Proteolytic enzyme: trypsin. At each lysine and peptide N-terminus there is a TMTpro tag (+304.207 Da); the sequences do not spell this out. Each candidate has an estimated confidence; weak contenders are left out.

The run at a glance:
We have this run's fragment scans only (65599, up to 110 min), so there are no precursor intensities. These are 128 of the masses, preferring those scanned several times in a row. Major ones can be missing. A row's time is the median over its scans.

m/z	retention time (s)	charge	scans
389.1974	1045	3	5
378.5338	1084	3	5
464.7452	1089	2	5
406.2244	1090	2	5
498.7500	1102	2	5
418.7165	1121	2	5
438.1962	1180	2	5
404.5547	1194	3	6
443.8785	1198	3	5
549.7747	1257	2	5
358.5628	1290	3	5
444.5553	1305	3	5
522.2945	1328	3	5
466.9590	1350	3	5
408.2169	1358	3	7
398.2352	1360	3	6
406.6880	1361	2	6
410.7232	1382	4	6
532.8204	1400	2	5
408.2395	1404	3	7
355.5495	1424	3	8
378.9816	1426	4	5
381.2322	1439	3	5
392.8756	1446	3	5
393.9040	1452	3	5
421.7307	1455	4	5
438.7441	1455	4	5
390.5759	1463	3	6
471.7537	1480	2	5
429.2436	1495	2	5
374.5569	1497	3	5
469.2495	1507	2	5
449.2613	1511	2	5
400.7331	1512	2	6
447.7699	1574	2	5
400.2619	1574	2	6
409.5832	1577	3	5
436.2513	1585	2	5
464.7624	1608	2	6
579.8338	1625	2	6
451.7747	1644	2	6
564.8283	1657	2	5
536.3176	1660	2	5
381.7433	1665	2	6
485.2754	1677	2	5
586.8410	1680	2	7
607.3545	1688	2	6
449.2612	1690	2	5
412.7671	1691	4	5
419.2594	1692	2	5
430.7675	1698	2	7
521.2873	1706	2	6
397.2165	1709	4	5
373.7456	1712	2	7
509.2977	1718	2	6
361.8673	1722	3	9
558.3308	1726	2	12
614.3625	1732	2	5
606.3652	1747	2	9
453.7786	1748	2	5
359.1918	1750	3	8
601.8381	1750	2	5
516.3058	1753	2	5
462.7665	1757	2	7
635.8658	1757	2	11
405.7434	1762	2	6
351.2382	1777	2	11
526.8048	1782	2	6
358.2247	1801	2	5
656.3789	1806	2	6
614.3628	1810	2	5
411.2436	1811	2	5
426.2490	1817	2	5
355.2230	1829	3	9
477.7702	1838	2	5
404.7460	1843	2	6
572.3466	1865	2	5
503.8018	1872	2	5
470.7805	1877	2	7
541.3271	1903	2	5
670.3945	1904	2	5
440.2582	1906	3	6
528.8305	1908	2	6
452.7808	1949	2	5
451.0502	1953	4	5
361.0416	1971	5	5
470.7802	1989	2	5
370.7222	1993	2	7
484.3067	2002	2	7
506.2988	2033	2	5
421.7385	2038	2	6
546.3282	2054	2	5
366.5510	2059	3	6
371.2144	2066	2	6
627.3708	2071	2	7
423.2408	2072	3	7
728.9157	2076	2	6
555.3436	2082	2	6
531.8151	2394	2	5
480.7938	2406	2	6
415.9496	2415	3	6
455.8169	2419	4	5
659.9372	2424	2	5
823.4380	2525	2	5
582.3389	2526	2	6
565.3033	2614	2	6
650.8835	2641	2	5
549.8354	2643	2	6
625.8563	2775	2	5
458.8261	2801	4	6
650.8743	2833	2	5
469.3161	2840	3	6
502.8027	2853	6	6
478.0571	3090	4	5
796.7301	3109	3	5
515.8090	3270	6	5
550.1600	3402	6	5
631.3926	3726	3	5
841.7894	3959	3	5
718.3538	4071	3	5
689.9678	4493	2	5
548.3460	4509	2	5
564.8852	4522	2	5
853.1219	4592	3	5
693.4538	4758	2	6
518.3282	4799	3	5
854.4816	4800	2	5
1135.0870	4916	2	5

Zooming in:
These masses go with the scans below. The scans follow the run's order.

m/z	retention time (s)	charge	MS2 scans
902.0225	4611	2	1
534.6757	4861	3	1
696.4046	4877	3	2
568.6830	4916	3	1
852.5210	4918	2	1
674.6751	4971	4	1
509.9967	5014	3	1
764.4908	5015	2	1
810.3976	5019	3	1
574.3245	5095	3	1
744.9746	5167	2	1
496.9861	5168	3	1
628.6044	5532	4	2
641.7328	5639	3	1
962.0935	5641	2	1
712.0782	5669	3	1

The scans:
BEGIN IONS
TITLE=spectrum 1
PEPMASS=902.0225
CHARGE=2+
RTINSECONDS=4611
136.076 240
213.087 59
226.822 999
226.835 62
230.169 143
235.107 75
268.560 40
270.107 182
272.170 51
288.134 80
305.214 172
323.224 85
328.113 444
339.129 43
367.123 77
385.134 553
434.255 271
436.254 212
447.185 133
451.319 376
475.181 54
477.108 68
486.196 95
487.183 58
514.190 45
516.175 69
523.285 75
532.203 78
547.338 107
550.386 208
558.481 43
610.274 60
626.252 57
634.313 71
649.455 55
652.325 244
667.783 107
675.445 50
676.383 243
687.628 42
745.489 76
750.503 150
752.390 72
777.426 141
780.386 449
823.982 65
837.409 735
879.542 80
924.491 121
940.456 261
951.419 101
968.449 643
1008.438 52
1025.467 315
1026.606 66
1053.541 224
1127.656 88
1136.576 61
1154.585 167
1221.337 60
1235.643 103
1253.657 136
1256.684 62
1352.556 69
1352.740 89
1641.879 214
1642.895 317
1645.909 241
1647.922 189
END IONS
Fragment assignments: 305.214 (whole tag), 434.255 (b(1)+), 451.319 (y(1)+), 547.338 (b(2)+), 550.386 (y(2)+), 649.455 (y(3)+), 676.383 (b(3)+), 750.503 (y(4)+), 777.426 (b(4)+), 879.542 (y(5)+), 924.491 (b(5)+), 1026.606 (y(6)+), 1053.541 (b(6)+), 1127.656 (y(7)+), 1136.576 (b(7)-H2O+), 1154.585 (b(7)+), 1235.643 (b(8)-H2O+), 1253.657 (b(8)+), 1256.684 (y(8)+), 1352.740 (b(9)+)
Peptide candidates:
1. ELETFETVVK (confident)

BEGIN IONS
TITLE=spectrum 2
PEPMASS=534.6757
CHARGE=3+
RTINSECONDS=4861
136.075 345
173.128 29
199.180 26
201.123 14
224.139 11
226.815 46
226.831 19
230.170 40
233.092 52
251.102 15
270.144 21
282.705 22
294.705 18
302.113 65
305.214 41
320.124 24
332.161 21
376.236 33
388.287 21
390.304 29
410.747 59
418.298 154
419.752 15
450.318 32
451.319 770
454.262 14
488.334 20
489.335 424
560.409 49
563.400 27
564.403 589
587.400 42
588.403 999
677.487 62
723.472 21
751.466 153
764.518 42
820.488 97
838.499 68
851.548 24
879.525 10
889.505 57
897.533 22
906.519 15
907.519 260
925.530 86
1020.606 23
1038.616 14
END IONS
Fragment assignments: 136.075 (Imm-Y), 173.128 (SL-CO internal), 201.123 (SL internal), 233.092 (YS-H2O internal), 251.102 (YS internal), 282.705 (y(2)++), 305.214 (whole tag), 390.304 (a(1)+), 418.298 (b(1)+), 451.319 (y(1)+), 489.335 (b(2)+), 560.409 (a(3)+), 564.403 (y(2)+), 588.403 (b(3)+), 677.487 (y(3)+), 723.472 (a(4)+), 751.466 (b(4)+), 764.518 (y(4)+), 820.488 (b(5)-H2O+), 838.499 (b(5)+), 851.548 (y(5)+), 897.533 (a(6)+), 907.519 (b(6)-H2O+), 925.530 (b(6)+), 1020.606 (b(7)-H2O+), 1038.616 (b(7)+)
Peptide candidates:
1. IAVYSSLIK (confident)

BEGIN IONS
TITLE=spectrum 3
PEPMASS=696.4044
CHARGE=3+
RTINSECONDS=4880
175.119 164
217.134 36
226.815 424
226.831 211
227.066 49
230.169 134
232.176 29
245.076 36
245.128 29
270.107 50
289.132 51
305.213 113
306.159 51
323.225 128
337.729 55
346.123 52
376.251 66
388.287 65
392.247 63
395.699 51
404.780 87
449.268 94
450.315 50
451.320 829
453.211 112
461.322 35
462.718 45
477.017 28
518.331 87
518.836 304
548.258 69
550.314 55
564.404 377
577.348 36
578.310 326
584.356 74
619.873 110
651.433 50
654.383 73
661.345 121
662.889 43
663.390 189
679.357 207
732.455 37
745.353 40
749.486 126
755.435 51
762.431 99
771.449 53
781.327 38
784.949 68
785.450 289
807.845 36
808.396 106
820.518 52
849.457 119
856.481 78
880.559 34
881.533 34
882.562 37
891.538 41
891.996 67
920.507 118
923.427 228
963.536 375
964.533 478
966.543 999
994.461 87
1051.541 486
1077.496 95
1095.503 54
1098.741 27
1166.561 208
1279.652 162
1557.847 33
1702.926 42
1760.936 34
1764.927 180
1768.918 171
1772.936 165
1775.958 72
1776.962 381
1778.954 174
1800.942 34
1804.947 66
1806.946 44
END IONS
Fragment assignments: 175.119 (y(1)+), 289.132 (y(2)-NH3+), 305.213 (whole tag), 306.159 (y(2)+), 376.251 (b(1)+), 404.780 (b(2)++), 461.322 (b(3)++), 518.836 (b(4)++), 584.356 (b(5)++), 619.873 (b(6)++), 654.383 (b(7)-H2O++), 663.390 (b(7)++), 762.431 (y(6)+), 785.450 (b(9)++), 849.457 (y(7)+), 856.481 (y(12)++), 920.507 (y(8)+), 1051.541 (y(9)+), 1166.561 (y(10)+), 1279.652 (y(11)+)
Peptide candidates:
1. AKIDMASPFIVMR (confident)

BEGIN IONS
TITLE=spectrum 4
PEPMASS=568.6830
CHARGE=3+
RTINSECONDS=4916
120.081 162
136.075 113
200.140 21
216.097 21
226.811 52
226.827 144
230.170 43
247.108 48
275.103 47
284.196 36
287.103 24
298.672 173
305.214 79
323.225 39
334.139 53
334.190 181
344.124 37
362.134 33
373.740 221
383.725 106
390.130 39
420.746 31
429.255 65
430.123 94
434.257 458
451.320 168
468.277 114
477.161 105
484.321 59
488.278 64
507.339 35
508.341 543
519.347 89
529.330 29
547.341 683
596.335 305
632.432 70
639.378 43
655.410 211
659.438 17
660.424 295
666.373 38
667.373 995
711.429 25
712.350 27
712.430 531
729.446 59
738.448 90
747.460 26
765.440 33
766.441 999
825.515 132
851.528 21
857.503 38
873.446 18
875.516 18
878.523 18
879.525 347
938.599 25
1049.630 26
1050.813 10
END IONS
Fragment assignments: 120.081 (Imm-F), 136.075 (Imm-Y), 284.196 (AVI internal), 305.214 (whole tag), 451.320 (y(1)+), 468.277 (b(1)+), 508.341 (y(2)+), 596.335 (b(2)+), 639.378 (a(3)+), 655.410 (y(3)+), 667.373 (b(3)+), 712.430 (y(4)+), 738.448 (a(4)+), 766.441 (b(4)+), 825.515 (y(5)+), 851.528 (a(5)+), 879.525 (b(5)+), 938.599 (y(6)+), 1049.630 (b(7)+)
Peptide candidates:
1. YQAVIIGFGK (confident)

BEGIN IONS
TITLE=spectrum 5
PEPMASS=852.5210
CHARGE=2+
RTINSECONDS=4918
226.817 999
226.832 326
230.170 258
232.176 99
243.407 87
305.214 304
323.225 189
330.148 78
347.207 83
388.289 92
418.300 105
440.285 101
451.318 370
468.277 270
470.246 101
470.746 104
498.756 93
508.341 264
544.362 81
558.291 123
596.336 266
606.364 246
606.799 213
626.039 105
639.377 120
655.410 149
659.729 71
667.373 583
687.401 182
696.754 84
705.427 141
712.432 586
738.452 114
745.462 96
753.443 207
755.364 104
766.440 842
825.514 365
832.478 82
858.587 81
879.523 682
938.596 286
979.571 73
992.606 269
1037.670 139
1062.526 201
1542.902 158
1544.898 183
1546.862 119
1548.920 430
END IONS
The same neutral mass as scan 4, in a different charge state and at about the same time. Recurring here: that scan's b(4)+, b(5)+, y(1)+, y(2)+, y(3)+, y(4)+, y(5)+ and y(6)+.
Fragment assignments: 305.214 (whole tag), 440.285 (a(1)+), 451.318 (y(1)+), 468.277 (b(1)+), 508.341 (y(2)+), 596.336 (b(2)+), 639.377 (a(3)+), 655.410 (y(3)+), 667.373 (b(3)+), 712.432 (y(4)+), 766.440 (b(4)+), 825.514 (y(5)+), 879.523 (b(5)+), 938.596 (y(6)+), 992.606 (b(6)+), 1037.670 (y(7)+)
Peptide candidates:
1. YQAVIIGFGK (confident)

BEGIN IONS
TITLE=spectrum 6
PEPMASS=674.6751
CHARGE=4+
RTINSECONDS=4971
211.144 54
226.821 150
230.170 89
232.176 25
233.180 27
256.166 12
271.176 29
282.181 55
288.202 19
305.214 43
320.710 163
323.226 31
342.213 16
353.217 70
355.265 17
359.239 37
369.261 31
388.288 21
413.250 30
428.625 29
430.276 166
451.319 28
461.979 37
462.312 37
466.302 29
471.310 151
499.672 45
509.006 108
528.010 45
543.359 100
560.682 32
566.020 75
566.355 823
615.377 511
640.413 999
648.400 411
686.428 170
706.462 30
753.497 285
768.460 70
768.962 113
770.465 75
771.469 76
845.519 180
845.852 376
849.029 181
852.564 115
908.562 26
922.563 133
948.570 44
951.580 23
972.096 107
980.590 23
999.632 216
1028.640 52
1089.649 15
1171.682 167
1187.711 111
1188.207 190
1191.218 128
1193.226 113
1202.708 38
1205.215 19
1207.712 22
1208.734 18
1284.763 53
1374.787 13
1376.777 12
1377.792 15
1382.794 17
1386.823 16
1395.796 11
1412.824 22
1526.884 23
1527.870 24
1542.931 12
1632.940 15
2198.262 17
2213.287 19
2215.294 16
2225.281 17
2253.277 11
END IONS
Fragment assignments: 211.144 (LP internal), 256.166 (IAA internal), 271.176 (y(2)-NH3+), 282.181 (PIA internal), 288.202 (y(2)+), 305.214 (whole tag), 320.710 (y(6)++), 342.213 (y(3)-NH3+), 353.217 (PIAA internal), 359.239 (y(3)+), 369.261 (b(1)++), 413.250 (y(4)-NH3+), 428.625 (b(3)+++), 430.276 (y(4)+), 466.302 (PIAAI internal), 471.310 (b(4)+++), 509.006 (b(5)+++), 528.010 (b(6)+++), 543.359 (y(5)+), 566.355 (b(7)+++), 615.377 (b(8)+++), 640.413 (y(6)+), 648.400 (b(9)+++), 706.462 (b(4)++), 753.497 (y(7)+), 849.029 (b(7)++), 852.564 (y(8)+), 922.563 (b(8)++), 972.096 (b(9)++), 999.632 (y(9)+), 1028.640 (b(10)++), 1171.682 (y(11)+), 1284.763 (y(12)+), 1395.796 (y(13)-NH3+), 1412.824 (y(13)+)
Peptide candidates:
1. KKNQLGDFVLPIAAIR (confident)

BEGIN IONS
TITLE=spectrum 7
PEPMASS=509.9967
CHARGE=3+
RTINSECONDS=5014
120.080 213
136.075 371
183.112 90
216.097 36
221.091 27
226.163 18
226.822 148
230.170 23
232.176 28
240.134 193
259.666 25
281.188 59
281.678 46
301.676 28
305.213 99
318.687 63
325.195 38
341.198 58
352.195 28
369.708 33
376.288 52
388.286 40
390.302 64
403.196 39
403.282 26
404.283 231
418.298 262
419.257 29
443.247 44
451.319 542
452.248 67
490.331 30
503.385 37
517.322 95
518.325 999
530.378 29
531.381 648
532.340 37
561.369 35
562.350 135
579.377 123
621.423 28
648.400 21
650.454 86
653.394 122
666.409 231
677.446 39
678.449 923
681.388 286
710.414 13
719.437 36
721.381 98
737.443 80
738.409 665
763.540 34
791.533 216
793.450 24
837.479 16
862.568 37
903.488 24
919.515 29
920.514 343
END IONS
Fragment assignments: 120.080 (Imm-F), 216.097 (SQ internal), 226.163 (y(1)++), 281.678 (y(2)-NH3++), 305.213 (whole tag), 325.195 (y(3)-NH3++), 390.302 (a(1)+), 418.298 (b(1)+), 451.319 (y(1)+), 503.385 (a(2)+), 531.381 (b(2)+), 561.369 (y(2)-H2O+), 562.350 (y(2)-NH3+), 579.377 (y(2)+), 648.400 (y(3)-H2O+), 650.454 (a(3)+), 666.409 (y(3)+), 678.449 (b(3)+), 719.437 (y(4)-H2O+), 737.443 (y(4)+), 763.540 (a(4)+), 791.533 (b(4)+), 862.568 (b(5)+)
Peptide candidates:
1. LIFLASQK (confident)

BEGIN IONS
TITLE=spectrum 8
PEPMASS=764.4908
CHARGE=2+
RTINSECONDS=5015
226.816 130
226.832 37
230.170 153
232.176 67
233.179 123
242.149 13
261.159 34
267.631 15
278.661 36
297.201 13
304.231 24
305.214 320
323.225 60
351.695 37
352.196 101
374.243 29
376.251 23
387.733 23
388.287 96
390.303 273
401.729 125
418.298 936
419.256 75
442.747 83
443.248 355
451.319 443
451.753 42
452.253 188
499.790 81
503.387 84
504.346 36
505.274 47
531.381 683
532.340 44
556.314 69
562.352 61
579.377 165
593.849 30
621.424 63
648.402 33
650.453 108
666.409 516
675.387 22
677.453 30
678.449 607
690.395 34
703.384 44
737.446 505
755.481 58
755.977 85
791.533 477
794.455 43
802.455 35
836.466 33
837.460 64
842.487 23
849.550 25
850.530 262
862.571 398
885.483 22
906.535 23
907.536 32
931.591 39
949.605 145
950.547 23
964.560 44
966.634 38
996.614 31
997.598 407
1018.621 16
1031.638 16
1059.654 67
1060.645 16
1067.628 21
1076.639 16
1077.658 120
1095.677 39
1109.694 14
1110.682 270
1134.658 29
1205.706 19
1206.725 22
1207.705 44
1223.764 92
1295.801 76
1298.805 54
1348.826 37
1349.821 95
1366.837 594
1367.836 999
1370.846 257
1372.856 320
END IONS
The same neutral mass as scan 7, at another charge and at about the same time. The peaks in common include that scan's b(2)+, b(3)+, b(4)+, b(5)+, y(1)+, y(2)+, y(3)+ and y(4)+.
Fragment assignments: 261.159 (IF internal), 305.214 (whole tag), 374.243 (IFL internal), 390.303 (a(1)+), 418.298 (b(1)+), 451.319 (y(1)+), 503.387 (a(2)+), 531.381 (b(2)+), 562.352 (y(2)-NH3+), 579.377 (y(2)+), 648.402 (y(3)-H2O+), 650.453 (a(3)+), 666.409 (y(3)+), 678.449 (b(3)+), 737.446 (y(4)+), 755.481 (p-H2O++), 755.977 (p-NH3++), 791.533 (b(4)+), 850.530 (y(5)+), 862.571 (b(5)+), 931.591 (b(6)-H2O+), 949.605 (b(6)+), 997.598 (y(6)+), 1059.654 (b(7)-H2O+), 1077.658 (b(7)+), 1110.682 (y(7)+)
Peptide candidates:
1. LIFLASQK (confident)

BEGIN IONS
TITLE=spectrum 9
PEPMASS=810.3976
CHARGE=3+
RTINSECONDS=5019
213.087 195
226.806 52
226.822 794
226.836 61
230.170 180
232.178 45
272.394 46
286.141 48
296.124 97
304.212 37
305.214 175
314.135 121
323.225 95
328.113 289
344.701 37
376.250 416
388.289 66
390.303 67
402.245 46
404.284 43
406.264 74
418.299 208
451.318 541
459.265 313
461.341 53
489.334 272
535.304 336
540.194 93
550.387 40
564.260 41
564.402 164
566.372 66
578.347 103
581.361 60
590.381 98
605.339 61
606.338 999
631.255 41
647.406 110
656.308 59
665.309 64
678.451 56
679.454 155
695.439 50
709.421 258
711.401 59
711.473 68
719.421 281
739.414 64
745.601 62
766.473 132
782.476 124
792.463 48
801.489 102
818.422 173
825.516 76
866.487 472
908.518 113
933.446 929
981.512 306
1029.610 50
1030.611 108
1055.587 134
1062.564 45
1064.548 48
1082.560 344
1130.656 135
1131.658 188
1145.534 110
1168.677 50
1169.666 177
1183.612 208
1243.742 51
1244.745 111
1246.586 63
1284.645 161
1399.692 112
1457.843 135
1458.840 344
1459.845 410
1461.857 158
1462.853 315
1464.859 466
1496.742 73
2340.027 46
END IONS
Fragment assignments: 296.124 (PDT-H2O internal), 305.214 (whole tag), 314.135 (PDT internal), 328.113 (PDD internal), 402.245 (y(4)+), 406.264 (b(1)+), 459.265 (y(5)+), 535.304 (b(2)+), 540.194 (PDDPD internal), 578.347 (a(3)+), 606.338 (b(3)+), 631.255 (PDTTTD internal), 719.421 (y(7)+), 818.422 (b(5)+), 866.487 (y(8)+), 933.446 (b(6)+), 981.512 (y(9)+), 1064.548 (y(10)-H2O+), 1082.560 (y(10)+), 1145.534 (b(8)+), 1183.612 (y(11)+), 1246.586 (b(9)+), 1284.645 (y(12)+), 1399.692 (y(13)+), 1496.742 (y(14)+)
Peptide candidates:
1. TEAPDDPDTTTDFLFGGGLR (confident)
Another precursor seems to contribute: AITGFNFIK (2+, m/z 809.99): 451.318 (y(1)+), 489.334 (b(2)+), 564.402 (y(2)+), 590.381 (b(3)+), 647.406 (b(4)+), 711.473 (y(3)+), 825.516 (y(4)+), 908.518 (b(6)+), 1029.610 (y(6)+), 1055.587 (b(7)+), 1130.656 (y(7)+), 1243.742 (y(8)+)

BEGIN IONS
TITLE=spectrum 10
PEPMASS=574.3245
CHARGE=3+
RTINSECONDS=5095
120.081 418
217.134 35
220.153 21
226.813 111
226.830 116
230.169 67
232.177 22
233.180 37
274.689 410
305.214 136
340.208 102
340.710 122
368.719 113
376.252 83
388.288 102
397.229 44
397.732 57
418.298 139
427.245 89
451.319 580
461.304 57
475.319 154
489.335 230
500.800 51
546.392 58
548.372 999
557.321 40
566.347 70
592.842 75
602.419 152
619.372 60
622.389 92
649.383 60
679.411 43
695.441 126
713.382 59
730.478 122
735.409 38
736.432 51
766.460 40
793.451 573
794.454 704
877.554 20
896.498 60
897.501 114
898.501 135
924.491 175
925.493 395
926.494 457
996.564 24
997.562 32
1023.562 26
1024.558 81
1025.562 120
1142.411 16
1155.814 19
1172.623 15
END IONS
Fragment assignments: 120.081 (Imm-F), 305.214 (whole tag), 376.252 (b(1)+), 451.319 (y(1)+), 489.335 (b(2)+), 566.347 (y(2)+), 602.419 (b(3)+), 649.383 (y(3)-CH4SO+), 713.382 (y(3)+), 730.478 (b(4)+), 877.554 (b(5)+)
Peptide candidates:
1. ALIQFMM[+15.9949]DK (probable)
Another precursor seems to contribute: LGFGGGMVFPK (3+, m/z 573.34): 475.319 (b(2)+), 548.372 (y(2)+), 622.389 (b(3)+), 679.411 (b(4)+), 695.441 (y(3)+), 736.432 (b(5)+), 793.451 (b(6)+), 924.491 (b(7)+), 1023.562 (b(8)+)

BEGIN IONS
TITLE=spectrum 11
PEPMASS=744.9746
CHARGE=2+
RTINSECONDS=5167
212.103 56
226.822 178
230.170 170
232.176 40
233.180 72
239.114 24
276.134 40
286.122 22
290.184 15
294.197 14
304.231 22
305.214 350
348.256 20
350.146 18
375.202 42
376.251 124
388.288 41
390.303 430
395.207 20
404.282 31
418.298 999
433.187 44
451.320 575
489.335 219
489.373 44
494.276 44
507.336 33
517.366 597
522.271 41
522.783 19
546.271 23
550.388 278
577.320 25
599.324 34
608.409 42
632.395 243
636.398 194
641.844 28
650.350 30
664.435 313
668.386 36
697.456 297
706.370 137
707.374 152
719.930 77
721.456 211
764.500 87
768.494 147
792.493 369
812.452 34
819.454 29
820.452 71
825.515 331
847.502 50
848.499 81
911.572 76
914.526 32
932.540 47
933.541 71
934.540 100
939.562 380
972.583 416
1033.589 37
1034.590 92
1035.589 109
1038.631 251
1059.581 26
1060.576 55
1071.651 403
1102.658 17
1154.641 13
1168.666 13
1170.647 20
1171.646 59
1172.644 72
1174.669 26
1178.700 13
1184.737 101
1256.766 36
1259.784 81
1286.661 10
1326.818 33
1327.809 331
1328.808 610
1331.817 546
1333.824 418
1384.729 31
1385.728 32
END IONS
Fragment assignments: 276.134 (FGA internal), 305.214 (whole tag), 375.202 (VFGA internal), 390.303 (a(1)+), 418.298 (b(1)+), 451.320 (y(1)+), 489.373 (a(2)+), 517.366 (b(2)+), 550.388 (y(2)+), 664.435 (b(3)+), 697.456 (y(3)+), 721.456 (b(4)+), 764.500 (a(5)+), 768.494 (y(4)+), 792.493 (b(5)+), 825.515 (y(5)+), 911.572 (a(6)+), 939.562 (b(6)+), 972.583 (y(6)+), 1038.631 (b(7)+), 1071.651 (y(7)+)
Peptide candidates:
1. IVFGAFVK (confident)
Another precursor seems to contribute: AIFPNPDHTLLPGMFVR (3+, m/z 743.74): 489.335 (b(2)+), 706.370 (y(6)+), 819.454 (y(7)+), 847.502 (b(5)+), 932.540 (y(8)+), 1033.589 (y(9)+), 1059.581 (b(7)+), 1170.647 (y(10)+)

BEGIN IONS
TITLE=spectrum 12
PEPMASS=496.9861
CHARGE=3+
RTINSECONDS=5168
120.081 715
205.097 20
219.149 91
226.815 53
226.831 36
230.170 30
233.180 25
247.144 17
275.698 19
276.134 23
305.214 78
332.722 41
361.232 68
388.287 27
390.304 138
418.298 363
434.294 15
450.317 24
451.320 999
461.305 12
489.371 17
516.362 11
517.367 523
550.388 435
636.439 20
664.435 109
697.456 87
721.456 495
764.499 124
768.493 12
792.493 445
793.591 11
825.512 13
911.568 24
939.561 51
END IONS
The same neutral mass as scan 11, in a different charge state and at about the same time. The peaks in common include scan 11's b(4)+, b(5)+, b(6)+, y(1)+, y(2)+, y(3)+, y(4)+ and y(5)+.
Fragment assignments: 120.081 (Imm-F), 205.097 (FG internal), 219.149 (VF-CO internal), 247.144 (VF internal), 275.698 (y(2)++), 276.134 (FGA internal), 305.214 (whole tag), 390.304 (a(1)+), 418.298 (b(1)+), 434.294 (y(1)-NH3+), 451.320 (y(1)+), 489.371 (a(2)+), 517.367 (b(2)+), 550.388 (y(2)+), 636.439 (a(3)+), 664.435 (b(3)+), 697.456 (y(3)+), 721.456 (b(4)+), 764.499 (a(5)+), 768.493 (y(4)+), 792.493 (b(5)+), 825.512 (y(5)+), 911.568 (a(6)+), 939.561 (b(6)+)
Peptide candidates:
1. IVFGAFVK (confident)

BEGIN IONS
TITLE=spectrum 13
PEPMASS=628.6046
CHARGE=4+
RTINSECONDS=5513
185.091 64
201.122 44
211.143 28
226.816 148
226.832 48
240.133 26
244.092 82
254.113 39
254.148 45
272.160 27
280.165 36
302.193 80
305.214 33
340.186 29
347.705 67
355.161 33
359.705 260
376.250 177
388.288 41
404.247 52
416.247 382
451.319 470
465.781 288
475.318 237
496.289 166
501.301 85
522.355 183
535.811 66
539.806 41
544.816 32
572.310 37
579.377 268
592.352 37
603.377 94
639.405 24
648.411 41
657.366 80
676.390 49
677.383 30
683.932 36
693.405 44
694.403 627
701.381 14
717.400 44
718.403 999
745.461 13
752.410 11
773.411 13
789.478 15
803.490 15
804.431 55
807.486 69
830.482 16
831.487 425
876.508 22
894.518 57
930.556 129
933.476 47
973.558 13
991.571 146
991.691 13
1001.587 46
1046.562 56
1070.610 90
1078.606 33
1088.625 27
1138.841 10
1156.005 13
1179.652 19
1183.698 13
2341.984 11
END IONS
Fragment assignments: 185.091 (SP internal), 201.122 (SL internal), 244.092 (QD internal), 254.148 (ASL-H2O internal), 272.160 (ASL internal), 305.214 (whole tag), 347.705 (y(4)++), 376.250 (b(1)+), 404.247 (y(5)++), 451.319 (y(1)+), 475.318 (b(2)+), 496.289 (y(7)++), 522.355 (y(2)+), 539.806 (y(8)++), 579.377 (y(3)+), 603.377 (b(3)+), 676.390 (y(4)-H2O+), 677.383 (y(4)-NH3+), 694.403 (y(4)+), 701.381 (b(4)-NH3+), 718.403 (b(4)+), 803.490 (a(5)+), 807.486 (y(5)+), 831.487 (b(5)+), 876.508 (y(6)-H2O+), 894.518 (y(6)+), 930.556 (b(6)+), 973.558 (y(7)-H2O+), 991.571 (y(7)+), 1001.587 (b(7)+), 1070.610 (b(8)-H2O+), 1078.606 (y(8)+), 1088.625 (b(8)+), 1179.652 (y(9)+), 1183.698 (b(9)-H2O+)
Peptide candidates:
1. AVQDLVASLMTSPSIN[+0.9840]GAK (confident)

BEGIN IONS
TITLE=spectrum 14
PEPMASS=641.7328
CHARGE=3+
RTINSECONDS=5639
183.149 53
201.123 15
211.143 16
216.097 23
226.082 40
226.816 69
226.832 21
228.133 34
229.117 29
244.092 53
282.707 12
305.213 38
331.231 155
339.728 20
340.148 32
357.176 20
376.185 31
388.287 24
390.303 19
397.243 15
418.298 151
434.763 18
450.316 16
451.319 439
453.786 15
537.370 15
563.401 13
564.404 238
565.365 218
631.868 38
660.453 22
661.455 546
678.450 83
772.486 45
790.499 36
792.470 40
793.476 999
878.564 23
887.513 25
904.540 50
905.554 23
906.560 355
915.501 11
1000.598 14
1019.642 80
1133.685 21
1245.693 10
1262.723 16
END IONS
Fragment assignments: 183.149 (PL-CO internal), 201.123 (LD-CO internal), 211.143 (PL internal), 216.097 (NE-CO internal), 226.082 (NE-H2O internal), 228.133 (LN internal), 229.117 (LD internal), 244.092 (NE internal), 282.707 (y(2)++), 305.213 (whole tag), 331.231 (y(3)++), 357.176 (LNE internal), 376.185 (FLD internal), 390.303 (a(1)+), 418.298 (b(1)+), 451.319 (y(1)+), 537.370 (a(2)+), 564.404 (y(2)+), 565.365 (b(2)+), 661.455 (y(3)+), 678.450 (b(3)+), 772.486 (y(4)-H2O+), 790.499 (y(4)+), 793.476 (b(4)+), 878.564 (a(5)+), 887.513 (y(5)-NH3+), 904.540 (y(5)+), 906.560 (b(5)+), 1000.598 (y(6)-NH3+), 1019.642 (b(6)+), 1133.685 (b(7)+), 1245.693 (b(8)-NH3+), 1262.723 (b(8)+)
Peptide candidates:
1. LFLDILNEPLK (possible)
2. LFLDLLNEPLK (unlikely)
Leucine and isoleucine cannot be told apart here.

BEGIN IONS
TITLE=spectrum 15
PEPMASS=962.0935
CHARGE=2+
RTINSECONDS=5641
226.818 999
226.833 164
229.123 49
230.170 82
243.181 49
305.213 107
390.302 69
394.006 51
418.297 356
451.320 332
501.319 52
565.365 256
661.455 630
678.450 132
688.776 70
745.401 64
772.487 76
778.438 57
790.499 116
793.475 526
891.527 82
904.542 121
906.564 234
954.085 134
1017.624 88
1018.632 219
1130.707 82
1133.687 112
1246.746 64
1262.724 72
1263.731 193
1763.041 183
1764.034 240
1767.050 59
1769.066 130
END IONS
Fragment assignments: 305.213 (whole tag), 390.302 (a(1)+), 418.297 (b(1)+), 451.320 (y(1)+), 565.365 (b(2)+), 661.455 (y(3)+), 678.450 (b(3)+), 772.487 (y(4)-H2O+), 790.499 (y(4)+), 793.475 (b(4)+), 904.542 (y(5)+), 906.564 (b(5)+), 1017.624 (y(6)+), 1130.707 (y(7)+), 1133.687 (b(7)+), 1262.724 (b(8)+)
Peptide candidates:
1. LFLDILNEPLK (possible)
2. LFLDLLNEPLK (unlikely)
Leucine and isoleucine cannot be told apart here.

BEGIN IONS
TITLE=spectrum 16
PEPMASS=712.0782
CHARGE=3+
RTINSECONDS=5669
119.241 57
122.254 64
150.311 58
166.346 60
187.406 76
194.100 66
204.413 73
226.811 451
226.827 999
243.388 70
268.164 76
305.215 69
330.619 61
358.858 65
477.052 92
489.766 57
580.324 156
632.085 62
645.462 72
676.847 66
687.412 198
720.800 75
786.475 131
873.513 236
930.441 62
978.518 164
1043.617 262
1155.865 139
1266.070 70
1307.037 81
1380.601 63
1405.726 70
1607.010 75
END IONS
Fragment assignments: 268.164 (PLG internal), 305.215 (whole tag), 580.324 (b(3)+), 687.412 (y(6)+), 786.475 (y(7)+), 873.513 (y(8)+), 978.518 (b(7)+), 1043.617 (y(10)+)
Peptide candidates:
1. STSMPLGLGLSVASQILR (probable)

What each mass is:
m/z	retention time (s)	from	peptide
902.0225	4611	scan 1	ELETFETVVK
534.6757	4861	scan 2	IAVYSSLIK
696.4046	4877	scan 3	AKIDMASPFIVMR
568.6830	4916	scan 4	YQAVIIGFGK
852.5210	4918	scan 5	YQAVIIGFGK
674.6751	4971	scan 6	KKNQLGDFVLPIAAIR
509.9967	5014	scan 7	LIFLASQK
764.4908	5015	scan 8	LIFLASQK
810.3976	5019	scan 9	TEAPDDPDTTTDFLFGGGLR
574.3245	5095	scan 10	ALIQFMM[+15.9949]DK
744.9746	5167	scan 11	IVFGAFVK
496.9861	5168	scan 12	IVFGAFVK
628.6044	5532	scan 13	AVQDLVASLMTSPSIN[+0.9840]GAK
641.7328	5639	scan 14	LFLDILNEPLK (I or L uncertain)
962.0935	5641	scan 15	LFLDILNEPLK (I or L uncertain)
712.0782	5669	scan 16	STSMPLGLGLSVASQILR